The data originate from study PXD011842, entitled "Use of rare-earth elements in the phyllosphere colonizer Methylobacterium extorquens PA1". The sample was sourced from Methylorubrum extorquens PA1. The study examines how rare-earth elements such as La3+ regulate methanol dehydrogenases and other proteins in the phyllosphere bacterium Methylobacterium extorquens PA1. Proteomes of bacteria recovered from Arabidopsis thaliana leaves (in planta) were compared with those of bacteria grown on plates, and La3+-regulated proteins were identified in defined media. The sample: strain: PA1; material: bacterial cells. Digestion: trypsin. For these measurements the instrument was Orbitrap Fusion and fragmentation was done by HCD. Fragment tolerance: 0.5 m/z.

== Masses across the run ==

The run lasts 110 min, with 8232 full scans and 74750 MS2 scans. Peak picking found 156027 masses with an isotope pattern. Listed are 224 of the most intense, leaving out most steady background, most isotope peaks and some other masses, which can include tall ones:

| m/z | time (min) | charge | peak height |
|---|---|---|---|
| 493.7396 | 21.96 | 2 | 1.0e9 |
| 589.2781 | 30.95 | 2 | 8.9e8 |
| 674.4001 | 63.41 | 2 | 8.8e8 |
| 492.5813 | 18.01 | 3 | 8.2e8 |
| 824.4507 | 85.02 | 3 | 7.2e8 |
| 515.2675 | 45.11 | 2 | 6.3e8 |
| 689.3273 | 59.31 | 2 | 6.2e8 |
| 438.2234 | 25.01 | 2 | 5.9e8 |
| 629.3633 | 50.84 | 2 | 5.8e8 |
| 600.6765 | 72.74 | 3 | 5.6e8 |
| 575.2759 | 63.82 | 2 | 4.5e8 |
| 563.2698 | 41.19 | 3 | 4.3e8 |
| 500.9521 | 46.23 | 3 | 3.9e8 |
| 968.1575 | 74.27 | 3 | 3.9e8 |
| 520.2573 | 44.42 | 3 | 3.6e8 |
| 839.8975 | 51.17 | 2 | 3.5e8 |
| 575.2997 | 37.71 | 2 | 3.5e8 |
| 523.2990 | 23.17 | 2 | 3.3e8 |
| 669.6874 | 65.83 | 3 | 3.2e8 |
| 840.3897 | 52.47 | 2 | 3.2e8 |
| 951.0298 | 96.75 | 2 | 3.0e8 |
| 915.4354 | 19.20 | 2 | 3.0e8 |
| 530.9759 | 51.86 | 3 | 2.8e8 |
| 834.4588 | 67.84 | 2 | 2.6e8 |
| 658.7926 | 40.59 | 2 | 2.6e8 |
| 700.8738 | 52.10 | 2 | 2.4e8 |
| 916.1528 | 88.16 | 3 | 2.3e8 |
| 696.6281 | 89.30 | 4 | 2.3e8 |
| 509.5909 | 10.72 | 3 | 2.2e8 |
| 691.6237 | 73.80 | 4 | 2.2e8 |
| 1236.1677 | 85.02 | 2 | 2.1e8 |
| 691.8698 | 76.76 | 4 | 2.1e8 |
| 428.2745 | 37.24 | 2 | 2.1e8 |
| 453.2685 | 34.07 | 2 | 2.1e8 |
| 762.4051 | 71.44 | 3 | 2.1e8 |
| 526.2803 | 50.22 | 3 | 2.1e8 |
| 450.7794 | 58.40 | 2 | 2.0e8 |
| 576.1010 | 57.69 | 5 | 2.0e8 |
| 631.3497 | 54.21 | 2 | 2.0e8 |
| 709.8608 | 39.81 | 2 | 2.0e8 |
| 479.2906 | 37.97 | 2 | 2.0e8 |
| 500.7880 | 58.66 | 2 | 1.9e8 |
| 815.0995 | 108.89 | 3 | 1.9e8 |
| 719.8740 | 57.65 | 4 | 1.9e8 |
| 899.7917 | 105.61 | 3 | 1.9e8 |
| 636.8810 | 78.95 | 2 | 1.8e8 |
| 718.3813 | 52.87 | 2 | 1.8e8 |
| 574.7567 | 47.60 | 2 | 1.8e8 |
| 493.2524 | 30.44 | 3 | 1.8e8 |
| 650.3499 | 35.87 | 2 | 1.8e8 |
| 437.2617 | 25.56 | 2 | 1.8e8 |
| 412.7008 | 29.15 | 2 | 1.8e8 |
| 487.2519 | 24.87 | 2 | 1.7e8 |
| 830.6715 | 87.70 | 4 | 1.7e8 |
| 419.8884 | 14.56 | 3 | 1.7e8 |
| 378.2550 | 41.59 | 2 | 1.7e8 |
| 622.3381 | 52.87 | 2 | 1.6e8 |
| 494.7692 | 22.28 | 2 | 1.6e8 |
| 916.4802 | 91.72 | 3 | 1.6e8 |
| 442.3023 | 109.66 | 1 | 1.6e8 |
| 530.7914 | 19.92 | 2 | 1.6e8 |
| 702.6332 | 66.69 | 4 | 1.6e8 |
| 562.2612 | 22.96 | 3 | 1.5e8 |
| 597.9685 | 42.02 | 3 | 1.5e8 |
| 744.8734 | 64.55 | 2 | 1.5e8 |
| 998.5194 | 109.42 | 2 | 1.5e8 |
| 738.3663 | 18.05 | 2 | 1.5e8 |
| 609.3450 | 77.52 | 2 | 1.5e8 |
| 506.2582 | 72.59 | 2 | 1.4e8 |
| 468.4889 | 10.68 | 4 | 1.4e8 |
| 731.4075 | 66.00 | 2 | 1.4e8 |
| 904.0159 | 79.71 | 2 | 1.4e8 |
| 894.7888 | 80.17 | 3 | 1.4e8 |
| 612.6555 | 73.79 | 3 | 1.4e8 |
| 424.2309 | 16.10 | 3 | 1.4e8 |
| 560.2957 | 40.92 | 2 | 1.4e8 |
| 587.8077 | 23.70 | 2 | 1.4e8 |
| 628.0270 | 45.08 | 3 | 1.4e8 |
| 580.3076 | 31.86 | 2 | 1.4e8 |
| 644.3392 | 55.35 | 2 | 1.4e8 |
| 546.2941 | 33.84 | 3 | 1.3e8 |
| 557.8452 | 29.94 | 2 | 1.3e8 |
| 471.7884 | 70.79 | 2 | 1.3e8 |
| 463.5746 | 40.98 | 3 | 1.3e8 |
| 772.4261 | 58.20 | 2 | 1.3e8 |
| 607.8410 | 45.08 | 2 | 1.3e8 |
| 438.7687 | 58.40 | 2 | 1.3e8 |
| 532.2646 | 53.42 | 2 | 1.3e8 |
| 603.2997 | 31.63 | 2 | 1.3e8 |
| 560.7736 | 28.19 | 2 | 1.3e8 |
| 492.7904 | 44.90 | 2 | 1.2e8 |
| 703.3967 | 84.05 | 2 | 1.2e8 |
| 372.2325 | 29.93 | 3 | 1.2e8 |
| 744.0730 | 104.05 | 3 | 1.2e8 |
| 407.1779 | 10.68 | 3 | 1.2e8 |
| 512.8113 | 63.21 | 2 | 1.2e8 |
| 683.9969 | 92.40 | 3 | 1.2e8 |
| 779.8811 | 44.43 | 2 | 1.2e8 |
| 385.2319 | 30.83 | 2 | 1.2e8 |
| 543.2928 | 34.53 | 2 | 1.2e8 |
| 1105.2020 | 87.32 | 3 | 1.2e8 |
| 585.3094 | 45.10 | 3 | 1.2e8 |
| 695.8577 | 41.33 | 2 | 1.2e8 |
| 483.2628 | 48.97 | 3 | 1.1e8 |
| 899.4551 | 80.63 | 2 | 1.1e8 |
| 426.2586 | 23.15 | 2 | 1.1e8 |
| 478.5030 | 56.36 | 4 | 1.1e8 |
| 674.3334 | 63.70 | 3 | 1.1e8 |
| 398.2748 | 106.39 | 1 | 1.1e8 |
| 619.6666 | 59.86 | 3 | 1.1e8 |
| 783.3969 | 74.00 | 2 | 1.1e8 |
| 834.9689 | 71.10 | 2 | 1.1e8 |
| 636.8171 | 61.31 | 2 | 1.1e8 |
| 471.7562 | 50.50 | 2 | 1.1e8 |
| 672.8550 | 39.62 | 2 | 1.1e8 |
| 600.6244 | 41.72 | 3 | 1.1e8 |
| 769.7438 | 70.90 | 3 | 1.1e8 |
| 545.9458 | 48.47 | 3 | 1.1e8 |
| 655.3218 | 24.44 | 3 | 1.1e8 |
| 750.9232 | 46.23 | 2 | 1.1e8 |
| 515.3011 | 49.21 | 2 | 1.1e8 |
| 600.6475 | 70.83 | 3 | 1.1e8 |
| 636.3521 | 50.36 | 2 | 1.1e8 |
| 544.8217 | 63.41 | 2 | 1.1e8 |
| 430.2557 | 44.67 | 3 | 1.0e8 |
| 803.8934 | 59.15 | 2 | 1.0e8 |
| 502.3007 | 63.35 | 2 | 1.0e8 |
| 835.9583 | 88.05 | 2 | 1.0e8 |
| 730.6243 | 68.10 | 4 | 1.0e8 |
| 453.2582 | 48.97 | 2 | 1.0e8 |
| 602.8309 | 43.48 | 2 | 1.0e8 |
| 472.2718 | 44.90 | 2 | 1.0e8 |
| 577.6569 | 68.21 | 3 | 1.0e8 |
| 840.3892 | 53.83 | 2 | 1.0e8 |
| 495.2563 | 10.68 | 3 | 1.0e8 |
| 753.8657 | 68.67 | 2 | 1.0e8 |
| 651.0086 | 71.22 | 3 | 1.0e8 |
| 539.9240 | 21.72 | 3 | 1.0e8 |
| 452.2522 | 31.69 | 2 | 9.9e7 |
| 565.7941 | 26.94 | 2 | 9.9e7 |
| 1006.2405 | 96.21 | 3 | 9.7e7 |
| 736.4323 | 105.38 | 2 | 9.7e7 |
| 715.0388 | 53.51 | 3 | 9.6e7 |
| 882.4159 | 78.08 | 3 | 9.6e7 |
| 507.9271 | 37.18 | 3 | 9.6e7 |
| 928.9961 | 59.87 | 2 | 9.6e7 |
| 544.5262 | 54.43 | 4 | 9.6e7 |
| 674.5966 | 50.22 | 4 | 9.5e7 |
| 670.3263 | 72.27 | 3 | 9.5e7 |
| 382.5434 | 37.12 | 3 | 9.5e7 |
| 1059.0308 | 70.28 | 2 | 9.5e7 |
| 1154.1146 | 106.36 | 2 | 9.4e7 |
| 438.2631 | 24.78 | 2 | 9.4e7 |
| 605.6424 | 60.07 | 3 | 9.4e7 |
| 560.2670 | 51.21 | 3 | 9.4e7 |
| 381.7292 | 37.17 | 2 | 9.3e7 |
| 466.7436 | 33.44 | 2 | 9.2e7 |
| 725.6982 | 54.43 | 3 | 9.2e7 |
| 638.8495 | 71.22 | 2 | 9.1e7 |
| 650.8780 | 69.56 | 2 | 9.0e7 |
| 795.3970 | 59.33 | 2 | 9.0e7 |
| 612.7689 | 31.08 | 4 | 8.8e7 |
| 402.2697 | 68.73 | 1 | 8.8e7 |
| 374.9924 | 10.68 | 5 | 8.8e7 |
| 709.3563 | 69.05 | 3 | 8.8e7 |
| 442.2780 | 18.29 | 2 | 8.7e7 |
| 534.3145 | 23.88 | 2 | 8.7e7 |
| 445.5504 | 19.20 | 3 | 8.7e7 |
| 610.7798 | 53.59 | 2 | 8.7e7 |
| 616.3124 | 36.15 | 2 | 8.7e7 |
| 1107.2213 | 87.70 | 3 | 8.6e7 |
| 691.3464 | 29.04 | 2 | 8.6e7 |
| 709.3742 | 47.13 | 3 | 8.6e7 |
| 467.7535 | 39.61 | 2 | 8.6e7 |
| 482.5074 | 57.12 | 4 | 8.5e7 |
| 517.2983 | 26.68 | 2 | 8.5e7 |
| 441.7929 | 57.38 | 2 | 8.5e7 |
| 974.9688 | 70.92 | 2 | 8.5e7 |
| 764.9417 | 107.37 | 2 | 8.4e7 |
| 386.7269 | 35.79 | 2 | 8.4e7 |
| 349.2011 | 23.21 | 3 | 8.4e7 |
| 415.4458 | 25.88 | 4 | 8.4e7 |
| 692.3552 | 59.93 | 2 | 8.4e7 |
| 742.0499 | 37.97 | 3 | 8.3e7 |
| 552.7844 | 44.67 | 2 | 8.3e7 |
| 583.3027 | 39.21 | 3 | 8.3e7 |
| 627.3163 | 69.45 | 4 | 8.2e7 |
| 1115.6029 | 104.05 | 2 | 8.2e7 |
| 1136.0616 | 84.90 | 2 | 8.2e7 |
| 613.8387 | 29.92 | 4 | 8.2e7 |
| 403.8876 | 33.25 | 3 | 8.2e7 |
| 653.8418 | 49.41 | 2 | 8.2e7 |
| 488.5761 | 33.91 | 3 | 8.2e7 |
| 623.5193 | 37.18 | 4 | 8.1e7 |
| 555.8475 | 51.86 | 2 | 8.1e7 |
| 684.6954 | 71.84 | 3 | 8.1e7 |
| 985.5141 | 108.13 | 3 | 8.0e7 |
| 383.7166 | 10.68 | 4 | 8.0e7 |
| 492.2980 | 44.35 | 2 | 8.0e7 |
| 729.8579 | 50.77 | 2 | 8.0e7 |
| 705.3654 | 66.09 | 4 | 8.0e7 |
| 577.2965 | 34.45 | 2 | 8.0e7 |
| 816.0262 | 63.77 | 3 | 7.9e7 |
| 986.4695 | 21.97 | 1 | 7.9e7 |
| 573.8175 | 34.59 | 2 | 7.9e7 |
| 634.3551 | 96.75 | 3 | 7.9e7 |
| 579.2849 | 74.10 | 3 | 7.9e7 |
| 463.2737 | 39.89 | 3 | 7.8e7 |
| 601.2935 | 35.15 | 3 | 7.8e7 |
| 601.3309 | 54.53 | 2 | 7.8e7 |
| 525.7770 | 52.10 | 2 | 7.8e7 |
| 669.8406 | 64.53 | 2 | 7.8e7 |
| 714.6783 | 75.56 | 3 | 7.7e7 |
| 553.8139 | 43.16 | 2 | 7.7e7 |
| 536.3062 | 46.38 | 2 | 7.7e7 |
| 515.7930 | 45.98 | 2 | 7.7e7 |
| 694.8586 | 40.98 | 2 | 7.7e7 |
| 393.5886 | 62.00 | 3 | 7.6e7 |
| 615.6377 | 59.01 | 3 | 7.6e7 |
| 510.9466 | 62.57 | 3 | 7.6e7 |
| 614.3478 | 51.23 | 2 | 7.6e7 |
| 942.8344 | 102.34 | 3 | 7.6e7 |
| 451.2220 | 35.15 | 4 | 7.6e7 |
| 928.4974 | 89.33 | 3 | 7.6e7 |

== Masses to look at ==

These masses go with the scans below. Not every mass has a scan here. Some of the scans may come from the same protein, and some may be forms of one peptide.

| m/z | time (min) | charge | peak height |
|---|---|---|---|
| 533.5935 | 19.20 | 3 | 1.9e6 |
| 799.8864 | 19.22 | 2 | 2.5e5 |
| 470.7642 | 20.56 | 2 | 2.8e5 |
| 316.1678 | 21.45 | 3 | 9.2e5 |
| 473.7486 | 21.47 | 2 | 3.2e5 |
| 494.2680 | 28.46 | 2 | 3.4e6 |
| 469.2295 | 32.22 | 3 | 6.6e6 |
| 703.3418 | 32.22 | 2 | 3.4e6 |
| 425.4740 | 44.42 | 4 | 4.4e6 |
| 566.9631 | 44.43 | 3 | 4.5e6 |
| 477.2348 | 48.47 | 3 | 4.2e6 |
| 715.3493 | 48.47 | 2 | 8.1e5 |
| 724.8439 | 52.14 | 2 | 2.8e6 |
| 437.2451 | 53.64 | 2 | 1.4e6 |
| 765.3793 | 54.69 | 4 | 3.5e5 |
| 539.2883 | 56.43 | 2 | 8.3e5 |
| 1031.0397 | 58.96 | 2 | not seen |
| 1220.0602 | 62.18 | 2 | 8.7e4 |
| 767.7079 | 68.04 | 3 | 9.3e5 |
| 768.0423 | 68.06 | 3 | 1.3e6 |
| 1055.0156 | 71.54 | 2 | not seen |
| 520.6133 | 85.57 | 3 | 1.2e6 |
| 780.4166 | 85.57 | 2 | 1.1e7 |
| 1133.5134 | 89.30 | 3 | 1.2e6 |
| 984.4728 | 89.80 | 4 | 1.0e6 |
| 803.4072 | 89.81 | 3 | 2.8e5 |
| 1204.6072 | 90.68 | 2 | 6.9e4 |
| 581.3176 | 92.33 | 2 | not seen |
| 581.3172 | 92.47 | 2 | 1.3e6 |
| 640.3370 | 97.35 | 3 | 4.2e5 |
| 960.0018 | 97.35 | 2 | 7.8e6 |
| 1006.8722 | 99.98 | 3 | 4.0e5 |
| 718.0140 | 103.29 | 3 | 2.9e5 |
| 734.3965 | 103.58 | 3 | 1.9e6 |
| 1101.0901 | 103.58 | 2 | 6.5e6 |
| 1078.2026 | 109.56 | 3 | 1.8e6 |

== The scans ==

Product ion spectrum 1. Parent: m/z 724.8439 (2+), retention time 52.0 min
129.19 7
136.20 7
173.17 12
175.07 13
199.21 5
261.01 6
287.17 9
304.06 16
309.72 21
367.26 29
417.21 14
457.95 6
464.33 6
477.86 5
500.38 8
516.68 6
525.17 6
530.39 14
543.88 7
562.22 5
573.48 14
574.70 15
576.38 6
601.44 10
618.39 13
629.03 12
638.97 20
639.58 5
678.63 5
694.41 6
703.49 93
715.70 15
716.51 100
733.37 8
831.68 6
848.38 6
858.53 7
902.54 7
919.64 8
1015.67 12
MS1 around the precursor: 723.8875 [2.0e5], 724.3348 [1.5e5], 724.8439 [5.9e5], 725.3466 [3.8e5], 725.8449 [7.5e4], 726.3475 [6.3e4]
Sequence: (carb)-EMILADDTEGRR (prob. 90%)
Protein: Pyruvate, phosphate dikinase (ppdK, A0A1P8QT29, Methylorubrum extorquens)
Peak identities: 173.17 -> b1 | 175.07 -> y1 | 287.17 -> b2-NH3 | 304.06 -> b2 | 367.26 -> y6^2 | 417.21 -> b3 | 500.38 -> y4-NH3 | 530.39 -> b4 | 573.48 -> a5 or y10^2 | 601.44 -> b5 | 618.39 -> y5 | 638.97 -> y11^2 | 715.70 -> precursor-H2O^2 | 733.37 -> y6 | 848.38 -> y7 | 902.54 -> y8-NH3 | 919.64 -> y8 | 1015.67 -> y9-NH3

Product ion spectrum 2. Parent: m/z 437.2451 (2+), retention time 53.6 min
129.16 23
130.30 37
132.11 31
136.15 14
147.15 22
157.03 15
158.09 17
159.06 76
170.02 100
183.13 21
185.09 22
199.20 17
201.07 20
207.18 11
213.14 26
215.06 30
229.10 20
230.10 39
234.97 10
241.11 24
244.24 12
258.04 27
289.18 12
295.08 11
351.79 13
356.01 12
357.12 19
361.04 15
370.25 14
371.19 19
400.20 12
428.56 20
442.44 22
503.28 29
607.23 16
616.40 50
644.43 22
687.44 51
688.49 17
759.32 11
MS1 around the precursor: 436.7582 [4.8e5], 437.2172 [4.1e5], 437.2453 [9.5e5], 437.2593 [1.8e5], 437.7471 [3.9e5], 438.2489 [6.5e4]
Sequence: WAIDQLK (prob. 95%)
Protein: Uncharacterized protein (BK022_27070, A0A1S1NQN7, Methylorubrum extorquens)
Peak identities: 129.16 -> y1-H2O | 147.15 -> y1 | 230.10 -> a2 | 258.04 -> b2 | 370.25 -> y3-H2O | 371.19 -> b3 | 503.28 -> y4 | 616.40 -> y5 | 687.44 -> y6 | 688.49 -> y6 isotope

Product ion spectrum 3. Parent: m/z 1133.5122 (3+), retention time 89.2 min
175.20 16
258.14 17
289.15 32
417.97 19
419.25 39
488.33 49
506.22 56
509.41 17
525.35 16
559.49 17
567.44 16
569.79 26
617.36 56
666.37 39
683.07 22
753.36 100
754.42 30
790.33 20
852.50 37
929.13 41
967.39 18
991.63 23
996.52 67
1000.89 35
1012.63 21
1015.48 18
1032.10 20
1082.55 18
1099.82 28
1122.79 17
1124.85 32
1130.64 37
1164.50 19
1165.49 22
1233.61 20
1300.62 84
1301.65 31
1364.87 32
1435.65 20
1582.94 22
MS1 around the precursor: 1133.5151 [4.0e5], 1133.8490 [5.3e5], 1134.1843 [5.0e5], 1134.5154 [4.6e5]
Sequence: LGIC(cam)GEHGGDPASIAFC(cam)QEVGLDYVSC(cam)SPFR (prob. 99%)
Protein: Pyruvate, phosphate dikinase (ppdK, A0A1P8QT29, Methylorubrum extorquens)
Peak identities: 175.20 -> y1 | 419.25 -> y3 | 488.33 -> y4-H2O | 506.22 -> y4 | 666.37 -> y5 | 683.07 -> b14^2 | 753.36 -> y6 | 754.42 -> y6 isotope | 852.50 -> y7 | 991.63 -> b19-H2O^2 | 996.52 -> b10 | 1000.89 -> b19^2 | 1015.48 -> y8 | 1130.64 -> y9 | 1164.50 -> b12 | 1233.61 -> b13-H2O | 1300.62 -> y11 | 1301.65 -> y11 isotope | 1364.87 -> b14 | 1435.65 -> b15 | 1582.94 -> b16

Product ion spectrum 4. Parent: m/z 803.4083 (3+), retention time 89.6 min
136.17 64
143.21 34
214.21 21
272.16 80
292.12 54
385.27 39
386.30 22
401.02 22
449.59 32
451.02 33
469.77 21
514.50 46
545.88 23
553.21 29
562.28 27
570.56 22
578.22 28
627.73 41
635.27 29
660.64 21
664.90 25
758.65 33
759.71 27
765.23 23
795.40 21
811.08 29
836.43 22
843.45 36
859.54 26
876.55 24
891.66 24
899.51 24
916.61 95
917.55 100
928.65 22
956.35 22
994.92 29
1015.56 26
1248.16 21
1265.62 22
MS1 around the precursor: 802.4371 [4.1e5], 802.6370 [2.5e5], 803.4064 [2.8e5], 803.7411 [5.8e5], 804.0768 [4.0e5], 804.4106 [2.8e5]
Sequence: AVTEETGATLEYQVGTMIELPR (prob. 99%)
Protein: Pyruvate, phosphate dikinase (ppdK, A0A1P8QT29, Methylorubrum extorquens)
Peak identities: 136.17 -> immonium Y | 143.21 -> a2 | 272.16 -> y2 or b3 | 385.27 -> y3 | 514.50 -> y4 | 627.73 -> y5 | 758.65 -> y6 | 859.54 -> y7 | 891.66 -> b17^2 | 899.51 -> y8-NH3 | 916.61 -> y8 | 1015.56 -> y9 | 1265.62 -> b12

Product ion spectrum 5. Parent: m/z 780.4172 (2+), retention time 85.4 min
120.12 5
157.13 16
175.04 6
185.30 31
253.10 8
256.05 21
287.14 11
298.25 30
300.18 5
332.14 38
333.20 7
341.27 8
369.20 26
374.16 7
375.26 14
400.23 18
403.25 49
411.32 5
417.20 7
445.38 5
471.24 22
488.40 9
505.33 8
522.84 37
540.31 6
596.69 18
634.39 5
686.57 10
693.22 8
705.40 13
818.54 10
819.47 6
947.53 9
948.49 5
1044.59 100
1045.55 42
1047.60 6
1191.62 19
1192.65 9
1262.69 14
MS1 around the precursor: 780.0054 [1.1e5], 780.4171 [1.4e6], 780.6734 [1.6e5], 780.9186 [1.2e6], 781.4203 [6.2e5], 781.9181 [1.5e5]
Sequence: LAIAFPEIAEMQAR (prob. 99%)
Protein: Pyruvate, phosphate dikinase (ppdK, A0A1P8QT29, Methylorubrum extorquens)
Peak identities: 120.12 -> immonium F | 157.13 -> y1-H2O or a2 | 175.04 -> y1 | 185.30 -> b2 | 298.25 -> b3 | 341.27 -> a4 | 369.20 -> b4 | 374.16 -> y3 | 488.40 -> a5 | 505.33 -> y4 | 522.84 -> y9^2 | 596.69 -> y10^2 | 634.39 -> y5 | 705.40 -> y6 | 818.54 -> y7 | 819.47 -> y7 isotope | 947.53 -> y8 | 948.49 -> y8 isotope | 1044.59 -> y9 | 1045.55 -> y9 isotope | 1191.62 -> y10 | 1192.65 -> y10 isotope | 1262.69 -> y11

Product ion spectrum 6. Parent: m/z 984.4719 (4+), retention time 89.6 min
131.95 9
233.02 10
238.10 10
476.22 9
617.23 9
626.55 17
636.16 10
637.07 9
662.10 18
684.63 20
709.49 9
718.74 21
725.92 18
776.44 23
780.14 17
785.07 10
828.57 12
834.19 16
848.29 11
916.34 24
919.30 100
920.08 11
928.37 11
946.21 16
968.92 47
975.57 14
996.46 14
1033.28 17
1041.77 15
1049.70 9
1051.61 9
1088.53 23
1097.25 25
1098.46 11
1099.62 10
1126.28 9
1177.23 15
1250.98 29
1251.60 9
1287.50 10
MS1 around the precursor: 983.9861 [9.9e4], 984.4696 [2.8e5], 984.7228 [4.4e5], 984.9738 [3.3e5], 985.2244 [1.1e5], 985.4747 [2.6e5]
Sequence: LGIC(cam)GEHGGDPASIAFC(cam)QEVGLDYVSC(cam)SPFRVPIAR (prob. 90%)
Protein: Pyruvate, phosphate dikinase (ppdK, A0A1P8QT29, Methylorubrum extorquens)
Peak identities: 626.55 -> b13^2 | 776.44 -> y13^2 | 785.07 -> y20^3 | 834.19 -> y14^2 or y21^3 | 919.30 -> y16^2 | 968.92 -> y17^2 | 996.46 -> b10 | 1033.28 -> y18^2 | 1097.25 -> y19^2 | 1126.28 -> b22-H2O^2 | 1177.23 -> y20^2 | 1250.98 -> y21^2 | 1251.60 -> b13

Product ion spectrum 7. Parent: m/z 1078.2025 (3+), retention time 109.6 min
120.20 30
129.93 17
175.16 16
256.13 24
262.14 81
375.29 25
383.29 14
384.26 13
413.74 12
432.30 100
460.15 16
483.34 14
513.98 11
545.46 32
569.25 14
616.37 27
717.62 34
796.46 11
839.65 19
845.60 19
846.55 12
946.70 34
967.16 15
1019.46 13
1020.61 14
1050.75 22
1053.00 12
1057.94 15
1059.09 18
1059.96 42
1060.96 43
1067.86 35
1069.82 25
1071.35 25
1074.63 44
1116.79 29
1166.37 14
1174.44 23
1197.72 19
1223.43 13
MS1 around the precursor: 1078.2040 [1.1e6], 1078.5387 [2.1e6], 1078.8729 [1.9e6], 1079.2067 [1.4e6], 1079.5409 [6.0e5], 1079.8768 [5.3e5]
Sequence: AALMAGEIAETAEFFSFGTNDLTQTALGISR (prob. 90%)
Protein: Pyruvate, phosphate dikinase (ppdK, A0A1P8QT29, Methylorubrum extorquens)
Peak identities: 120.20 -> immonium F | 175.16 -> y1 | 256.13 -> b3 | 262.14 -> y2 | 375.29 -> y3 | 432.30 -> y4 | 545.46 -> y5 | 616.37 -> y6 | 717.62 -> y7 | 845.60 -> y8 | 846.55 -> y8 isotope | 946.70 -> y9 | 1053.00 -> y19^2 | 1059.96 -> y10 | 1174.44 -> y11

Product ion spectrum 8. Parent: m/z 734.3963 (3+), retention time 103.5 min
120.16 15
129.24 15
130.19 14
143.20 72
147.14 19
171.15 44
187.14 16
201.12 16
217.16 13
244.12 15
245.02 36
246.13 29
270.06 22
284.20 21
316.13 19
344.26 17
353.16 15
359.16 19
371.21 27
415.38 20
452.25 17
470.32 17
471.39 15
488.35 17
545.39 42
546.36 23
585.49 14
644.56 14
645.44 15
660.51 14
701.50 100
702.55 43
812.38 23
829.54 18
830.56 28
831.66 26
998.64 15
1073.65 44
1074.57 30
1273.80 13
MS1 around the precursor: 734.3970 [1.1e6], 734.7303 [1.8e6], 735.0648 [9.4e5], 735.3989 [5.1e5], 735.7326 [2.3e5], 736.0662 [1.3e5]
Sequence: GILSVDPFVSIDQEGVGELVK (prob. 99%)
Protein: Pyruvate, phosphate dikinase (ppdK, A0A1P8QT29, Methylorubrum extorquens)
Peak identities: 120.16 -> immonium F | 129.24 -> y1-H2O | 143.20 -> a2 | 147.14 -> y1 | 171.15 -> b2 | 245.02 -> y4^2 | 284.20 -> b3 | 353.16 -> b4-H2O | 359.16 -> y3 | 371.21 -> b4 | 452.25 -> b5-H2O | 470.32 -> b5 | 488.35 -> y4 | 545.39 -> y5 | 585.49 -> b6 or y11-NH3^2 | 644.56 -> y6 | 701.50 -> y7 | 702.55 -> y7 isotope | 829.54 -> b8 | 830.56 -> y8 | 1073.65 -> y10 | 1074.57 -> y10 isotope | 1273.80 -> y12

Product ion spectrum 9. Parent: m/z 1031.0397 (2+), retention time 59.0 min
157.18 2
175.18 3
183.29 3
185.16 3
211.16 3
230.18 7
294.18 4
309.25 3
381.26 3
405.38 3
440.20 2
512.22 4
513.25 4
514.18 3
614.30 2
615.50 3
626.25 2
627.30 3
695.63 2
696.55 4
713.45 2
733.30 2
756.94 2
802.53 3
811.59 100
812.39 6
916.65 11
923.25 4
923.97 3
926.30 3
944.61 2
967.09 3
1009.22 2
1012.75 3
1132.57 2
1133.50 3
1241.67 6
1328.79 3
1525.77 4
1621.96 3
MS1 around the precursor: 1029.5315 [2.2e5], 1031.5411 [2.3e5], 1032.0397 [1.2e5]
Sequence: (cam)-ATPLPPVSPAEQAQAAASAAR (prob. 40%)
Protein: proton-translocating NAD(P)(+) transhydrogenase (BK022_05940, A0A1S1P888, Methylorubrum extorquens), if the peptide is right
Peak identities: 157.18 -> y1-H2O | 175.18 -> y1 | 230.18 -> b2 | 309.25 -> b3-H2O | 440.20 -> b4 | 802.53 -> b8-H2O | 811.59 -> y17^2 | 916.65 -> y19^2 | 944.61 -> y10 | 967.09 -> y20^2 | 1241.67 -> y13 | 1328.79 -> y14 | 1621.96 -> y17

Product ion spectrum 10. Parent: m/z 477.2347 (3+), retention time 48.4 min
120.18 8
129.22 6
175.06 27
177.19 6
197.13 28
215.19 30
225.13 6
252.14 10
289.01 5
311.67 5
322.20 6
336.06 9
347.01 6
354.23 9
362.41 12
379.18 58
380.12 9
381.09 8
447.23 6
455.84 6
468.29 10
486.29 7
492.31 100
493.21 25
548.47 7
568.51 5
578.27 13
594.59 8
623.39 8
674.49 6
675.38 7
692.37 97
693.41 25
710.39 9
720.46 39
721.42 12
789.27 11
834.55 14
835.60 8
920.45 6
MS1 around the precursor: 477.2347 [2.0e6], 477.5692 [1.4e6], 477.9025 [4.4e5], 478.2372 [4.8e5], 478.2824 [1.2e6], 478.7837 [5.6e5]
Sequence: ELSEHNPMLGFR (prob. 99%)
Protein: Pyruvate, phosphate dikinase (ppdK, A0A1P8QT29, Methylorubrum extorquens)
Peak identities: 120.18 -> immonium F | 175.06 -> y1 | 215.19 -> a2 | 225.13 -> b2-H2O | 322.20 -> y2 | 379.18 -> y3 | 380.12 -> y3 isotope | 486.29 -> y8^2 | 492.31 -> y4 | 493.21 -> y4 isotope | 578.27 -> b5-H2O | 594.59 -> y10^2 | 623.39 -> y5 | 692.37 -> b6-H2O | 693.41 -> b6-H2O isotope | 710.39 -> b6 | 720.46 -> y6 | 721.42 -> y6 isotope | 834.55 -> y7 | 835.60 -> y7 isotope | 920.45 -> b8-H2O

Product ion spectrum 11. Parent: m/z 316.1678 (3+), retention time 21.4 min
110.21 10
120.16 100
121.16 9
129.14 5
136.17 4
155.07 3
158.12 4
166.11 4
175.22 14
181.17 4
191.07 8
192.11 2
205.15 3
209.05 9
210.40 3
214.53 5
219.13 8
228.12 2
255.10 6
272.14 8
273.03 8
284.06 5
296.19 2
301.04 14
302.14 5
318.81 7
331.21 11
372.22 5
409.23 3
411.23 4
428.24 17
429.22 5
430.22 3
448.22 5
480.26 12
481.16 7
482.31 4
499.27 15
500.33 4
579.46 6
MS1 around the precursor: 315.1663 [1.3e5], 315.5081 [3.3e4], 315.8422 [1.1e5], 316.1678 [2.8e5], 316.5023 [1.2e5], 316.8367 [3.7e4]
Sequence: FYHAPGVR (prob. 98%)
Protein: Ribosomal protein L11 methyltransferase (prmA, A0AAX3WGF6, Methylorubrum extorquens)
Peak identities: 110.21 -> immonium H | 120.16 -> immonium F | 136.17 -> immonium Y | 158.12 -> y1-NH3 | 175.22 -> y1 | 318.81 -> y6^2 | 331.21 -> y3 | 428.24 -> y4 | 429.22 -> y4 isotope | 448.22 -> b3 | 499.27 -> y5 | 500.33 -> y5 isotope

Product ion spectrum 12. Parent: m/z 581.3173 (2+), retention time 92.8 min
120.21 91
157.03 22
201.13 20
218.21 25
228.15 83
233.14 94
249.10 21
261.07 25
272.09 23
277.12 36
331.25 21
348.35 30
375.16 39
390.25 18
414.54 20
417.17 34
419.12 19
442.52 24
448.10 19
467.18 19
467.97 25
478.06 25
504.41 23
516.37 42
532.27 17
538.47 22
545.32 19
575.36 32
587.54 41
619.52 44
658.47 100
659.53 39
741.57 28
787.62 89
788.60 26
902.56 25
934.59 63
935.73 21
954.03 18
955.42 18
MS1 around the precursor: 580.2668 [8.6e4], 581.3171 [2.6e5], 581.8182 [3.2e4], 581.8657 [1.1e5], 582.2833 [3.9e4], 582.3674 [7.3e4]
Sequence: (carb)-AIFEAAVQAAK (prob. 85%)
Protein: Pyruvate, phosphate dikinase (ppdK, A0A1P8QT29, Methylorubrum extorquens)
Peak identities: 120.21 -> immonium F | 201.13 -> y2-NH3 | 218.21 -> y2 | 228.15 -> b2 | 375.16 -> b3 | 417.17 -> y4 | 467.97 -> y9^2 | 504.41 -> b4 | 516.37 -> y5 | 575.36 -> b5 | 587.54 -> y6 | 658.47 -> y7 | 659.53 -> y7 isotope | 787.62 -> y8 | 788.60 -> y8 isotope | 934.59 -> y9 | 935.73 -> y9 isotope

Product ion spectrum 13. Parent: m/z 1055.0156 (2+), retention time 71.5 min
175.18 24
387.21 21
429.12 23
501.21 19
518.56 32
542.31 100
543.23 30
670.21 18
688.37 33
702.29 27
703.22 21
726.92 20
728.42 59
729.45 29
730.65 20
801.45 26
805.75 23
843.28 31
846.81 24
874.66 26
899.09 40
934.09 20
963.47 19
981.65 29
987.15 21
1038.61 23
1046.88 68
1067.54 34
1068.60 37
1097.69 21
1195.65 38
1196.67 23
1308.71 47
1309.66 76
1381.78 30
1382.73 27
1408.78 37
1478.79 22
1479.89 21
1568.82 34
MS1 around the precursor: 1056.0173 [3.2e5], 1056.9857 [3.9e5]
Sequence: IAEDAMAVLQSHDWPGNVR (prob. 99%)
Protein: Two component, sigma54 specific, transcriptional regulator, Fis family (Mchl_3050, B7KRF2, Methylorubrum extorquens)
Peak identities: 175.18 -> y1 | 429.12 -> b4 | 542.31 -> y5 | 543.23 -> y5 isotope | 702.29 -> b7 | 728.42 -> y6 | 729.45 -> y6 isotope | 801.45 -> b8 | 805.75 -> y14^2 | 843.28 -> y7 | 1046.88 -> precursor-NH3^2 | 1067.54 -> y9 | 1195.65 -> y10 | 1196.67 -> y10 isotope | 1308.71 -> y11 | 1381.78 -> b13 | 1382.73 -> b13 isotope | 1478.79 -> y13 | 1479.89 -> y13 isotope

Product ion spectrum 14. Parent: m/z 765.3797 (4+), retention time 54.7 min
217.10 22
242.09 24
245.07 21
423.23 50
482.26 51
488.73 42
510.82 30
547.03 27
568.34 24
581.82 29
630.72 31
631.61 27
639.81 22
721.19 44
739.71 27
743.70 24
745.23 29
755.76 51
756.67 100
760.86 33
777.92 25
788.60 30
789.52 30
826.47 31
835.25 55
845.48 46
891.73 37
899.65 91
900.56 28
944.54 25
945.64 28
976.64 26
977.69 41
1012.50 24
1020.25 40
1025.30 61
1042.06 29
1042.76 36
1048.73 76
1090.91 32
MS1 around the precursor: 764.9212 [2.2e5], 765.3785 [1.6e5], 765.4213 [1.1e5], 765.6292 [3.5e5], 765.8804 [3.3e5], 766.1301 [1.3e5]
Sequence: RVGALEEAHGGSLYIDEVADMPKETQSR (prob. 90%)
Protein: Two component, sigma54 specific, transcriptional regulator, Fis family (Mchl_3050, B7KRF2, Methylorubrum extorquens)
Peak identities: 245.07 -> y2-NH3 | 423.23 -> y7^2 | 482.26 -> b9^2 | 488.73 -> y8^2 | 510.82 -> b10^2 | 581.82 -> y10^2 | 639.81 -> b13^2 | 721.19 -> b14^2 | 745.23 -> y20^3 | 760.86 -> precursor-H2O^4 | 826.47 -> b8 | 835.25 -> b16^2 | 845.48 -> y7 | 891.73 -> y15^2 | 899.65 -> b17^2 | 945.64 -> b9-H2O | 976.64 -> y8 | 1020.25 -> y18^2 | 1042.06 -> b20^2 | 1048.73 -> y19^2

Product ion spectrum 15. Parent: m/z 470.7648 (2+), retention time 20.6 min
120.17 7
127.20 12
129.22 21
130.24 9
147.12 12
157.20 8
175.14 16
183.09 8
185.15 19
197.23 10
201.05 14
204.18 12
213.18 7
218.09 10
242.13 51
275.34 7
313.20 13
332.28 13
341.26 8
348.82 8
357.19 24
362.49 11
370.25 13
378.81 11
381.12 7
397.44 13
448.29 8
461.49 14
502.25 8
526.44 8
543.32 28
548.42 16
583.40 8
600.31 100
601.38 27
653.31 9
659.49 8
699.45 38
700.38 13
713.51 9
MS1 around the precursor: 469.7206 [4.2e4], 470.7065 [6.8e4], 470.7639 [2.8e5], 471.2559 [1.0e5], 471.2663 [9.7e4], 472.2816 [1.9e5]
Sequence: AGLVGPNGAGK (prob. 99%)
Protein: Probable ATP-binding protein YbiT (BK022_03250, A0A1S1PCQ2, Methylorubrum extorquens)
Peak identities: 129.22 -> b2 or y1-H2O | 147.12 -> y1 | 204.18 -> y2 | 242.13 -> b3 | 275.34 -> y3 | 313.20 -> a4 | 332.28 -> y4 | 341.26 -> b4 | 370.25 -> a5 | 543.32 -> y6 | 600.31 -> y7 | 601.38 -> y7 isotope | 699.45 -> y8 | 700.38 -> y8 isotope

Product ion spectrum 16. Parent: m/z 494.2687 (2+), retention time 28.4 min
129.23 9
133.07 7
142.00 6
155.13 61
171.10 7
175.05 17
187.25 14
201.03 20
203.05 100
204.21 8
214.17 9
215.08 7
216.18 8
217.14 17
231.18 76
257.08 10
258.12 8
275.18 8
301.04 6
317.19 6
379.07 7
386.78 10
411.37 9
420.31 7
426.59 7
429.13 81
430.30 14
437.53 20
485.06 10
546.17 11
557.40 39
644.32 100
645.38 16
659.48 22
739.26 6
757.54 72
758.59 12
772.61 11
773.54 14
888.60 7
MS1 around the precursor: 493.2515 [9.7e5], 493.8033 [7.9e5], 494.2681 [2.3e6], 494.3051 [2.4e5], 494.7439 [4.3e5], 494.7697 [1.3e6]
Sequence: VMISGAPGAGK (prob. 99%)
Protein: Two component, sigma54 specific, transcriptional regulator, Fis family (Mchl_3050, B7KRF2, Methylorubrum extorquens)
Peak identities: 129.23 -> y1-H2O | 187.25 -> y2-NH3 | 203.05 -> a2 | 231.18 -> b2 | 257.08 -> y3-H2O | 275.18 -> y3 | 429.13 -> y5 | 430.30 -> y5 isotope | 557.40 -> y7 | 644.32 -> y8 | 645.38 -> y8 isotope | 757.54 -> y9 | 758.59 -> y9 isotope | 888.60 -> y10

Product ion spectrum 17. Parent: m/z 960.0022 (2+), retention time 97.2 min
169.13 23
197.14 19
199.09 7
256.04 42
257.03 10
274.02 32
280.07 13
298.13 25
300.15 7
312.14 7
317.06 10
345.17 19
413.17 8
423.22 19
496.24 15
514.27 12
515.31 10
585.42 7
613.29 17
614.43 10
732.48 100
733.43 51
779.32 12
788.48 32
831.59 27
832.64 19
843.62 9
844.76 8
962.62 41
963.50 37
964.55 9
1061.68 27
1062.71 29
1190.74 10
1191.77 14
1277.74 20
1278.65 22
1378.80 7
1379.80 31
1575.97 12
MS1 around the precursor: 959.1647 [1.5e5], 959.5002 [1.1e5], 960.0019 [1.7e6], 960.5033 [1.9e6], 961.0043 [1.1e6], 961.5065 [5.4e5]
Sequence: DTGAPVTSEVMVPLVFTR (prob. 99%)
Protein: Pyruvate, phosphate dikinase (ppdK, A0A1P8QT29, Methylorubrum extorquens)
Peak identities: 199.09 -> b2-H2O | 256.04 -> b3-H2O | 274.02 -> b3 | 317.06 -> a4 | 345.17 -> b4 | 423.22 -> y3 | 732.48 -> y6 | 733.43 -> y6 isotope | 831.59 -> y7 | 832.64 -> y7 isotope | 962.62 -> y8 | 1061.68 -> y9 | 1190.74 -> y10 | 1277.74 -> y11 | 1378.80 -> y12 | 1379.80 -> b14-H2O

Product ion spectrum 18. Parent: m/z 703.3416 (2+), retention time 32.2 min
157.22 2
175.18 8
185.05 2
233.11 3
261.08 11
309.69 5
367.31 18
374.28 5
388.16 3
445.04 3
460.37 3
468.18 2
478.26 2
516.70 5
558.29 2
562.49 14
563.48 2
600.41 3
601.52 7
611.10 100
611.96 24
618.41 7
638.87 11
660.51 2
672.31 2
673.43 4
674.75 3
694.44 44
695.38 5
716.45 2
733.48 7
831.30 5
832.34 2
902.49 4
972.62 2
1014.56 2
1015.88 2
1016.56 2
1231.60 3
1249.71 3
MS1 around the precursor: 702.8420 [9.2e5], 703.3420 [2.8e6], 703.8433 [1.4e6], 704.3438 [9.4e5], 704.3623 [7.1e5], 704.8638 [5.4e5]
Against scan 1, the neutral mass is about 43.00 Da lighter. Shared peaks include that scan's y1, y5, y6, y6^2 and y11^2. Shifted by that mass: scan 1's b2 to 261.08, b3 to 374.28, b5 to 558.29.
Sequence: EMILADDTEGRR (prob. 99%)
Protein: Pyruvate, phosphate dikinase (ppdK, A0A1P8QT29, Methylorubrum extorquens)
Peak identities: 157.22 -> y1-H2O | 175.18 -> y1 | 233.11 -> a2 | 261.08 -> b2 | 367.31 -> y6^2 | 374.28 -> b3 | 388.16 -> y3 | 460.37 -> y8^2 | 558.29 -> b5 | 600.41 -> y5-H2O | 618.41 -> y5 | 638.87 -> y11^2 | 673.43 -> b6 | 694.44 -> precursor-H2O^2 | 716.45 -> y6-NH3 | 733.48 -> y6 | 902.49 -> y8-NH3 | 1014.56 -> y9-H2O | 1231.60 -> b11

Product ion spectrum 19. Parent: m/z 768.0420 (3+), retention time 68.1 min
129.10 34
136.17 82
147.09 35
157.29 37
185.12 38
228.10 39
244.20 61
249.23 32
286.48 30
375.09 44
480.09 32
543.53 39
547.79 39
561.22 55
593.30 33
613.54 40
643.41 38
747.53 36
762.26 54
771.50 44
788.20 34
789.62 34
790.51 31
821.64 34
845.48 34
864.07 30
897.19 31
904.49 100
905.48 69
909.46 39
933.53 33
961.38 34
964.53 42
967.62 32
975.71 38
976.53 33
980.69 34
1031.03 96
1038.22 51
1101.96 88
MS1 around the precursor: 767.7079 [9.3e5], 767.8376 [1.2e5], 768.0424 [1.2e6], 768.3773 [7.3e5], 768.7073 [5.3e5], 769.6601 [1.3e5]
Sequence: VGALEEAHGGSLYIDEVADMPK via the M+1 peak (prob. 99%)
Protein: Two component, sigma54 specific, transcriptional regulator, Fis family (Mchl_3050, B7KRF2, Methylorubrum extorquens)
Peak identities: 129.10 -> a2 or y1-H2O | 136.17 -> immonium Y | 147.09 -> y1 | 228.10 -> b3 | 244.20 -> y2 | 375.09 -> y3 | 561.22 -> y5 | 821.64 -> b16^2 | 904.49 -> y8 | 905.48 -> y8 isotope | 1101.96 -> y21^2

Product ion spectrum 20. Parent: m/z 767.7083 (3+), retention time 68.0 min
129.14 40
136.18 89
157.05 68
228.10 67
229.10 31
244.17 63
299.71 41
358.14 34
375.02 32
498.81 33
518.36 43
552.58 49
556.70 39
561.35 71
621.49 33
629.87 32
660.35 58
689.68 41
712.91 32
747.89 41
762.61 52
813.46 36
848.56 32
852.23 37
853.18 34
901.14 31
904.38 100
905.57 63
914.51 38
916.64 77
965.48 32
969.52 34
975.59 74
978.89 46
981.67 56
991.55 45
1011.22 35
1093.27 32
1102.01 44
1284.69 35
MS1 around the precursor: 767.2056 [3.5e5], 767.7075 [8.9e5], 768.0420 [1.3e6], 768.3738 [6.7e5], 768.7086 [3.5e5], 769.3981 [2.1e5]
Sequence: VGALEEAHGGSLYIDEVADMPK (prob. 99%)
Protein: Two component, sigma54 specific, transcriptional regulator, Fis family (Mchl_3050, B7KRF2, Methylorubrum extorquens)
Peak identities: 129.14 -> a2 or y1-H2O | 136.18 -> immonium Y | 157.05 -> b2 | 228.10 -> b3 | 244.17 -> y2 | 561.35 -> y5 or b12^2 | 660.35 -> y6 | 747.89 -> y14^2 | 852.23 -> y16^2 | 904.38 -> y8 | 905.57 -> y8 isotope | 916.64 -> y17^2 | 1102.01 -> y21^2 | 1284.69 -> b13

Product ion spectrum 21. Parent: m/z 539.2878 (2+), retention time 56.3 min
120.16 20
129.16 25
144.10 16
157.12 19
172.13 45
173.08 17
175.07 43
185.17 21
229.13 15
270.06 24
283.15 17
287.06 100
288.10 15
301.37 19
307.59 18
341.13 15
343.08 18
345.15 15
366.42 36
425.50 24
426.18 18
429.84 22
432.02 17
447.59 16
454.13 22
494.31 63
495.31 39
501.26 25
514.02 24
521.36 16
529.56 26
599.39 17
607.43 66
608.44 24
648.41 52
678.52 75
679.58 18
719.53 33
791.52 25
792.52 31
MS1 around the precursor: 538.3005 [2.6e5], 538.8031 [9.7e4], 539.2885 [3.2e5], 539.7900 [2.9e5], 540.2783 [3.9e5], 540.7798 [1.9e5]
Sequence: NGDLALTFAR (prob. 99%)
Protein: Uncharacterized protein (BK022_27070, A0A1S1NQN7, Methylorubrum extorquens)
Peak identities: 120.16 -> immonium F | 144.10 -> a2 | 157.12 -> y1-H2O | 172.13 -> b2 | 175.07 -> y1 | 229.13 -> y2-NH3 | 270.06 -> b3-NH3 | 287.06 -> b3 | 494.31 -> y4 | 607.43 -> y5 | 608.44 -> y5 isotope | 678.52 -> y6 | 679.58 -> y6 isotope | 791.52 -> y7

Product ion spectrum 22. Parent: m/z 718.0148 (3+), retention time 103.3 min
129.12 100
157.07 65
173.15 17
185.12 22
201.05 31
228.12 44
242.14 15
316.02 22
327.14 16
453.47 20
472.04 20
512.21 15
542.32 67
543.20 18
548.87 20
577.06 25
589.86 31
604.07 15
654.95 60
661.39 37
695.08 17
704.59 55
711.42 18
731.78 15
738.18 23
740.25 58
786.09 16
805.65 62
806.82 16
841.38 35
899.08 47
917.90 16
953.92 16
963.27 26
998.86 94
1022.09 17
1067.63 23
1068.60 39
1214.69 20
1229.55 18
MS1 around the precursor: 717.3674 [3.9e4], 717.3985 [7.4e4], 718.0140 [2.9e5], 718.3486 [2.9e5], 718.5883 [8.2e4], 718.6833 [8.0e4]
Compared with scan 13, the neutral mass is about 43.01 Da heavier. Recurring here: scan 13's y5, y9 and y14^2.
Sequence: (carb)-IAEDAMAVLQSHDWPGNVR (prob. 90%)
Protein: Two component, sigma54 specific, transcriptional regulator, Fis family (Mchl_3050, B7KRF2, Methylorubrum extorquens)
Peak identities: 129.12 -> a1 | 157.07 -> b1 | 228.12 -> b2 | 542.32 -> y5 | 654.95 -> y11^2 | 704.59 -> y12^2 | 711.42 -> y6-NH3 | 740.25 -> y13^2 | 805.65 -> y14^2 | 841.38 -> y15^2 | 953.92 -> y17-H2O^2 | 963.27 -> y17^2 | 998.86 -> y18^2 | 1067.63 -> y9

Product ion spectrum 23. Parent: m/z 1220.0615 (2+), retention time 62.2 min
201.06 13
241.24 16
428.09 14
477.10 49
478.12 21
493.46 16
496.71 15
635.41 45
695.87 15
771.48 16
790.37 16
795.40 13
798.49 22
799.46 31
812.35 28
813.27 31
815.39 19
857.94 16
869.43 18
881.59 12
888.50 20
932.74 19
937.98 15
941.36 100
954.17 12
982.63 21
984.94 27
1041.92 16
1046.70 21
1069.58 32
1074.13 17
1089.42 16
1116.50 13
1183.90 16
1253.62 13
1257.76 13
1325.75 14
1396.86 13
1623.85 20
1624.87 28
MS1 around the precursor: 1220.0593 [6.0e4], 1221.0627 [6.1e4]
Sequence: TALEGSPC(cam)PSDAALAEAYGTSSAGR (prob. 90%)
Protein: ATP-binding protein (KEC54_18910, A0AAX3WAJ5, Methylorubrum extorquens)
Peak identities: 635.41 -> y7 | 798.49 -> y8 | 812.35 -> y17^2 | 869.43 -> y9 | 941.36 -> y19^2 | 982.63 -> b10-H2O | 1069.58 -> y11 | 1253.62 -> y13 | 1257.76 -> b13 | 1623.85 -> y17

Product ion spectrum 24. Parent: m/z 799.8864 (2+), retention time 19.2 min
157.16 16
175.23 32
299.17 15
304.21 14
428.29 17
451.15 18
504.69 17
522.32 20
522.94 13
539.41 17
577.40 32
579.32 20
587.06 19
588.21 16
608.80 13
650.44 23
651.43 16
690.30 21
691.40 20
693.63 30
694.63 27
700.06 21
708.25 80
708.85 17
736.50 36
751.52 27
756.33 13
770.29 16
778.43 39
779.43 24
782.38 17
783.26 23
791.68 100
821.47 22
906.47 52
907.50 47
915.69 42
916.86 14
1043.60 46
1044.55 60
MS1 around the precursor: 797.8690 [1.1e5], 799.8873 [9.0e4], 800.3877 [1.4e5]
Sequence: ALNEQHQQAQFER (prob. 99%)
Protein: Probable ATP-binding protein YbiT (BK022_03250, A0A1S1PCQ2, Methylorubrum extorquens)
Peak identities: 157.16 -> a2 or y1-H2O | 175.23 -> y1 | 299.17 -> b3 | 304.21 -> y2 | 428.29 -> b4 | 522.32 -> y8^2 | 539.41 -> b5-NH3 | 579.32 -> y4 | 650.44 -> y5 | 708.25 -> y11^2 | 778.43 -> y6 | 779.43 -> y6 isotope | 821.47 -> b7 | 906.47 -> y7 | 1043.60 -> y8

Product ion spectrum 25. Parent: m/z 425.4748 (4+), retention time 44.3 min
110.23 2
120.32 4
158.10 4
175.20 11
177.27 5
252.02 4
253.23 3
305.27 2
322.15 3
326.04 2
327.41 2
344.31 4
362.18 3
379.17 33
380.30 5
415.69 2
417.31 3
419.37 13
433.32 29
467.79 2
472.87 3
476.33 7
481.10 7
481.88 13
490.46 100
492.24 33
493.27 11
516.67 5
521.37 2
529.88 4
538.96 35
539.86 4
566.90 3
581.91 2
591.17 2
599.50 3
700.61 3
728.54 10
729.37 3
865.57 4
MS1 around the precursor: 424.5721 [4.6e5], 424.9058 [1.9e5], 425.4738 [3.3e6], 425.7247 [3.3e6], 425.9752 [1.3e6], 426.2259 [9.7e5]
Compared with scan 10, the neutral mass is about 269.19 Da heavier. Shared peaks include that scan's y1, y2, y3 and y4.
Sequence: IRELSEHNPMLGFR (prob. 99%)
Protein: Pyruvate, phosphate dikinase (ppdK, A0A1P8QT29, Methylorubrum extorquens)
Peak identities: 110.23 -> immonium H | 120.32 -> immonium F | 175.20 -> y1 | 305.27 -> y2-NH3 | 322.15 -> y2 | 379.17 -> y3 | 380.30 -> y3 isotope | 433.32 -> b7^2 | 490.46 -> b8^2 | 492.24 -> y4 | 493.27 -> y4 isotope | 538.96 -> b9^2 | 599.50 -> b5 | 728.54 -> b6 | 729.37 -> b6 isotope | 865.57 -> b7

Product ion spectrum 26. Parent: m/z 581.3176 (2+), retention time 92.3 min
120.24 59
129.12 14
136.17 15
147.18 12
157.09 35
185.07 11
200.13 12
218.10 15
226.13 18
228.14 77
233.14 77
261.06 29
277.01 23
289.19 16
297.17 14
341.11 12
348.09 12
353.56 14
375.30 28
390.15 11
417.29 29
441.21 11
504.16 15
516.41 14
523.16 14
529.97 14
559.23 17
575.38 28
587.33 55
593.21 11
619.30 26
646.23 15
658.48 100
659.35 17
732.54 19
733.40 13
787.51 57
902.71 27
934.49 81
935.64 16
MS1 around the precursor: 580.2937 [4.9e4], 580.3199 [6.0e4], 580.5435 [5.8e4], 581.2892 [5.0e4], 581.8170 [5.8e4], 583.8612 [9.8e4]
Same precursor as scan 12 and at about the same time. The peaks in common include scan 12's b5, y2, y4, y5, y6, y7, y8 and y9.
Sequence: (carb)-AIFEAAVQAAK (prob. 85%)
Protein: Pyruvate, phosphate dikinase (ppdK, A0A1P8QT29, Methylorubrum extorquens)
Peak identities: 120.24 -> immonium F | 129.12 -> y1-H2O | 147.18 -> y1 | 200.13 -> a2 or y2-H2O | 218.10 -> y2 | 228.14 -> b2 | 289.19 -> y3 | 375.30 -> b3 | 417.29 -> y4 | 504.16 -> b4 | 516.41 -> y5 | 575.38 -> b5 | 587.33 -> y6 | 646.23 -> b6 | 658.48 -> y7 | 659.35 -> y7 isotope | 787.51 -> y8 | 934.49 -> y9 | 935.64 -> y9 isotope

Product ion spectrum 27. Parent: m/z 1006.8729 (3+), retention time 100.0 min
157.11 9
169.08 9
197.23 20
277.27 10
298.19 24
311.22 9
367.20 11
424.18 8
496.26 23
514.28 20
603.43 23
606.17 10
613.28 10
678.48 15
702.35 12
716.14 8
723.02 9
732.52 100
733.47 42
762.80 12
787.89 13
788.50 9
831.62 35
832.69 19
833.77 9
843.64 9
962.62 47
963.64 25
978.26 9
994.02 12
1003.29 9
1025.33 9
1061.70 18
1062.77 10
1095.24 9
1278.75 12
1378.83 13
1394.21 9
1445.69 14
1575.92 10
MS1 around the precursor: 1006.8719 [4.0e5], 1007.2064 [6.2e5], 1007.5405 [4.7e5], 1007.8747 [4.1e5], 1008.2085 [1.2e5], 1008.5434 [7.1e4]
Against scan 17, this peptide measures about 1099.61 Da heavier. The peaks in common include scan 17's y6, y7, y8, y9 and y12.
Sequence: AIFEAAVQAAKDTGAPVTSEVMVPLVFTR (prob. 90%)
Protein: Pyruvate, phosphate dikinase (ppdK, A0A1P8QT29, Methylorubrum extorquens)
Peak identities: 157.11 -> a2 or y1-H2O | 514.28 -> b5-H2O | 603.43 -> b6 | 678.48 -> b14-H2O^2 | 702.35 -> b7 | 723.02 -> b15^2 | 732.52 -> y6 | 733.47 -> y6 isotope | 787.89 -> y14^2 | 831.62 -> y7 | 832.69 -> y7 isotope | 962.62 -> y8 | 963.64 -> y8 isotope | 1061.70 -> y9 | 1062.77 -> y9 isotope | 1095.24 -> y21^2 | 1378.83 -> y12

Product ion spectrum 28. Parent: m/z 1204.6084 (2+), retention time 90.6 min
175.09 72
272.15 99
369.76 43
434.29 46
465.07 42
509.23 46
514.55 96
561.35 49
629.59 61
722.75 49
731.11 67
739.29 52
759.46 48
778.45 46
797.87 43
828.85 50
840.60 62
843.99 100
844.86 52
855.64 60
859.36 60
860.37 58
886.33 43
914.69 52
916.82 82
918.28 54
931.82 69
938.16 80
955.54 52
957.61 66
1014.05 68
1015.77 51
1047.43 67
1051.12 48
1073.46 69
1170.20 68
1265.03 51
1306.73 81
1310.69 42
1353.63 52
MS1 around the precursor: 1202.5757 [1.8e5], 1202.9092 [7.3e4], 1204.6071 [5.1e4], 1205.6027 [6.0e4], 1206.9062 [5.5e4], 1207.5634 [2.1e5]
Sequence: AVTEETGATLEYQVGTMIELPR (prob. 90%)
Protein: Pyruvate, phosphate dikinase (ppdK, A0A1P8QT29, Methylorubrum extorquens)
Peak identities: 175.09 -> y1 | 272.15 -> y2 or b3 | 759.46 -> b8 | 859.36 -> y7 | 955.54 -> b10-H2O | 1306.73 -> y11

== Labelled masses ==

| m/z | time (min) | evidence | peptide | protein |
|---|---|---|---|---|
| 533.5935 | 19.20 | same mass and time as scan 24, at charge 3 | ALNEQHQQAQFER | Probable ATP-binding protein YbiT (A0A1S1PCQ2) |
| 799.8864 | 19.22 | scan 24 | ALNEQHQQAQFER | Probable ATP-binding protein YbiT (A0A1S1PCQ2) |
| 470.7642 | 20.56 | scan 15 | AGLVGPNGAGK | Probable ATP-binding protein YbiT (A0A1S1PCQ2) |
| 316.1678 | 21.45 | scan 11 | FYHAPGVR | prmA |
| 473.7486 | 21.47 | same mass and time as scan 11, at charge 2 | FYHAPGVR | prmA |
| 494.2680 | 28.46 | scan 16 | VMISGAPGAGK | Two component, sigma54 specific, transcriptional regulator, Fis family (B7KRF2) |
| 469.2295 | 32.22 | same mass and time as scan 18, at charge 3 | EMILADDTEGRR | ppdK |
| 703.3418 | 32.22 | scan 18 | EMILADDTEGRR | ppdK |
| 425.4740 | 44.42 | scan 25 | IRELSEHNPMLGFR | ppdK |
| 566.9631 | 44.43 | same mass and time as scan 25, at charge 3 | IRELSEHNPMLGFR | ppdK |
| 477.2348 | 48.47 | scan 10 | ELSEHNPMLGFR | ppdK |
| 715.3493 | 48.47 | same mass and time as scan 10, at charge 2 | ELSEHNPMLGFR | ppdK |
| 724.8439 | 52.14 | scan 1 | (carb)-EMILADDTEGRR | ppdK |
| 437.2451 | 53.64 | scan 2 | WAIDQLK | Uncharacterized protein (A0A1S1NQN7) |
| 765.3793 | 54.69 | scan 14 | RVGALEEAHGGSLYIDEVADMPKETQSR | Two component, sigma54 specific, transcriptional regulator, Fis family (B7KRF2) |
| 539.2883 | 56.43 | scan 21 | NGDLALTFAR | Uncharacterized protein (A0A1S1NQN7) |
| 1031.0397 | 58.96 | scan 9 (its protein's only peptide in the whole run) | (cam)-ATPLPPVSPAEQAQAAASAAR (only a guess) | proton-translocating NAD(P)(+) transhydrogenase (A0A1S1P888), if the peptide is right (rests on one peptide) |
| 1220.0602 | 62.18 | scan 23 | TALEGSPC(cam)PSDAALAEAYGTSSAGR | ATP-binding protein (A0AAX3WAJ5) |
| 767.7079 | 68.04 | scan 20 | VGALEEAHGGSLYIDEVADMPK | Two component, sigma54 specific, transcriptional regulator, Fis family (B7KRF2) |
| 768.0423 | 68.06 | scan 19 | VGALEEAHGGSLYIDEVADMPK via the M+1 peak | Two component, sigma54 specific, transcriptional regulator, Fis family (B7KRF2) |
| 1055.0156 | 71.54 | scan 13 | IAEDAMAVLQSHDWPGNVR | Two component, sigma54 specific, transcriptional regulator, Fis family (B7KRF2) |
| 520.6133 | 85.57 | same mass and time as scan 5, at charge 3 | LAIAFPEIAEMQAR | ppdK |
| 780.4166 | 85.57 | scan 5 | LAIAFPEIAEMQAR | ppdK |
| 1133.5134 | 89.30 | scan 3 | LGIC(cam)GEHGGDPASIAFC(cam)QEVGLDYVSC(cam)SPFR | ppdK |
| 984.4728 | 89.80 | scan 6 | LGIC(cam)GEHGGDPASIAFC(cam)QEVGLDYVSC(cam)SPFRVPIAR | ppdK |
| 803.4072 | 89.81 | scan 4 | AVTEETGATLEYQVGTMIELPR | ppdK |
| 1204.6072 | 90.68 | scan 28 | AVTEETGATLEYQVGTMIELPR | ppdK |
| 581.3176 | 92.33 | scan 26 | (carb)-AIFEAAVQAAK | ppdK |
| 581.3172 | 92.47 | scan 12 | (carb)-AIFEAAVQAAK | ppdK |
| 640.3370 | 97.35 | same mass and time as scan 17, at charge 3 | DTGAPVTSEVMVPLVFTR | ppdK |
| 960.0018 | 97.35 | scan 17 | DTGAPVTSEVMVPLVFTR | ppdK |
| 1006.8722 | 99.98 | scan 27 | AIFEAAVQAAKDTGAPVTSEVMVPLVFTR | ppdK |
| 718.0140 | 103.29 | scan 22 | (carb)-IAEDAMAVLQSHDWPGNVR | Two component, sigma54 specific, transcriptional regulator, Fis family (B7KRF2) |
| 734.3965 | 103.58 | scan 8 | GILSVDPFVSIDQEGVGELVK | ppdK |
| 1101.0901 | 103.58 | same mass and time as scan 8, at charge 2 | GILSVDPFVSIDQEGVGELVK | ppdK |
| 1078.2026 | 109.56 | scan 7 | AALMAGEIAETAEFFSFGTNDLTQTALGISR | ppdK |

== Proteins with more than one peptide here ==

- Scans 1, 3, 4, 5, 6, 7, 8, 10, 12, 17, 18, 25, 26, 27 and 28: 12 peptides of Pyruvate, phosphate dikinase (ppdK, A0A1P8QT29, Methylorubrum extorquens). These scans cover residues 590-601, 665-678, 682-724, 740-792, 806-826 and 841-876 of its 888 residues.
- Scans 2 and 21: 2 peptides of Uncharacterized protein (BK022_27070, A0A1S1NQN7, Methylorubrum extorquens). These scans cover residues 79-88 and 109-115 of its 122 residues.
- Scans 13, 14, 16, 19, 20 and 22: 4 peptides of Two component, sigma54 specific, transcriptional regulator, Fis family (Mchl_3050, B7KRF2, Methylorubrum extorquens). These scans cover residues 166-176, 223-250 and 339-357 of its 456 residues.
- Scans 15 and 24: 2 peptides of Probable ATP-binding protein YbiT (BK022_03250, A0A1S1PCQ2, Methylorubrum extorquens). These scans cover residues 30-40 and 251-263 of its 540 residues.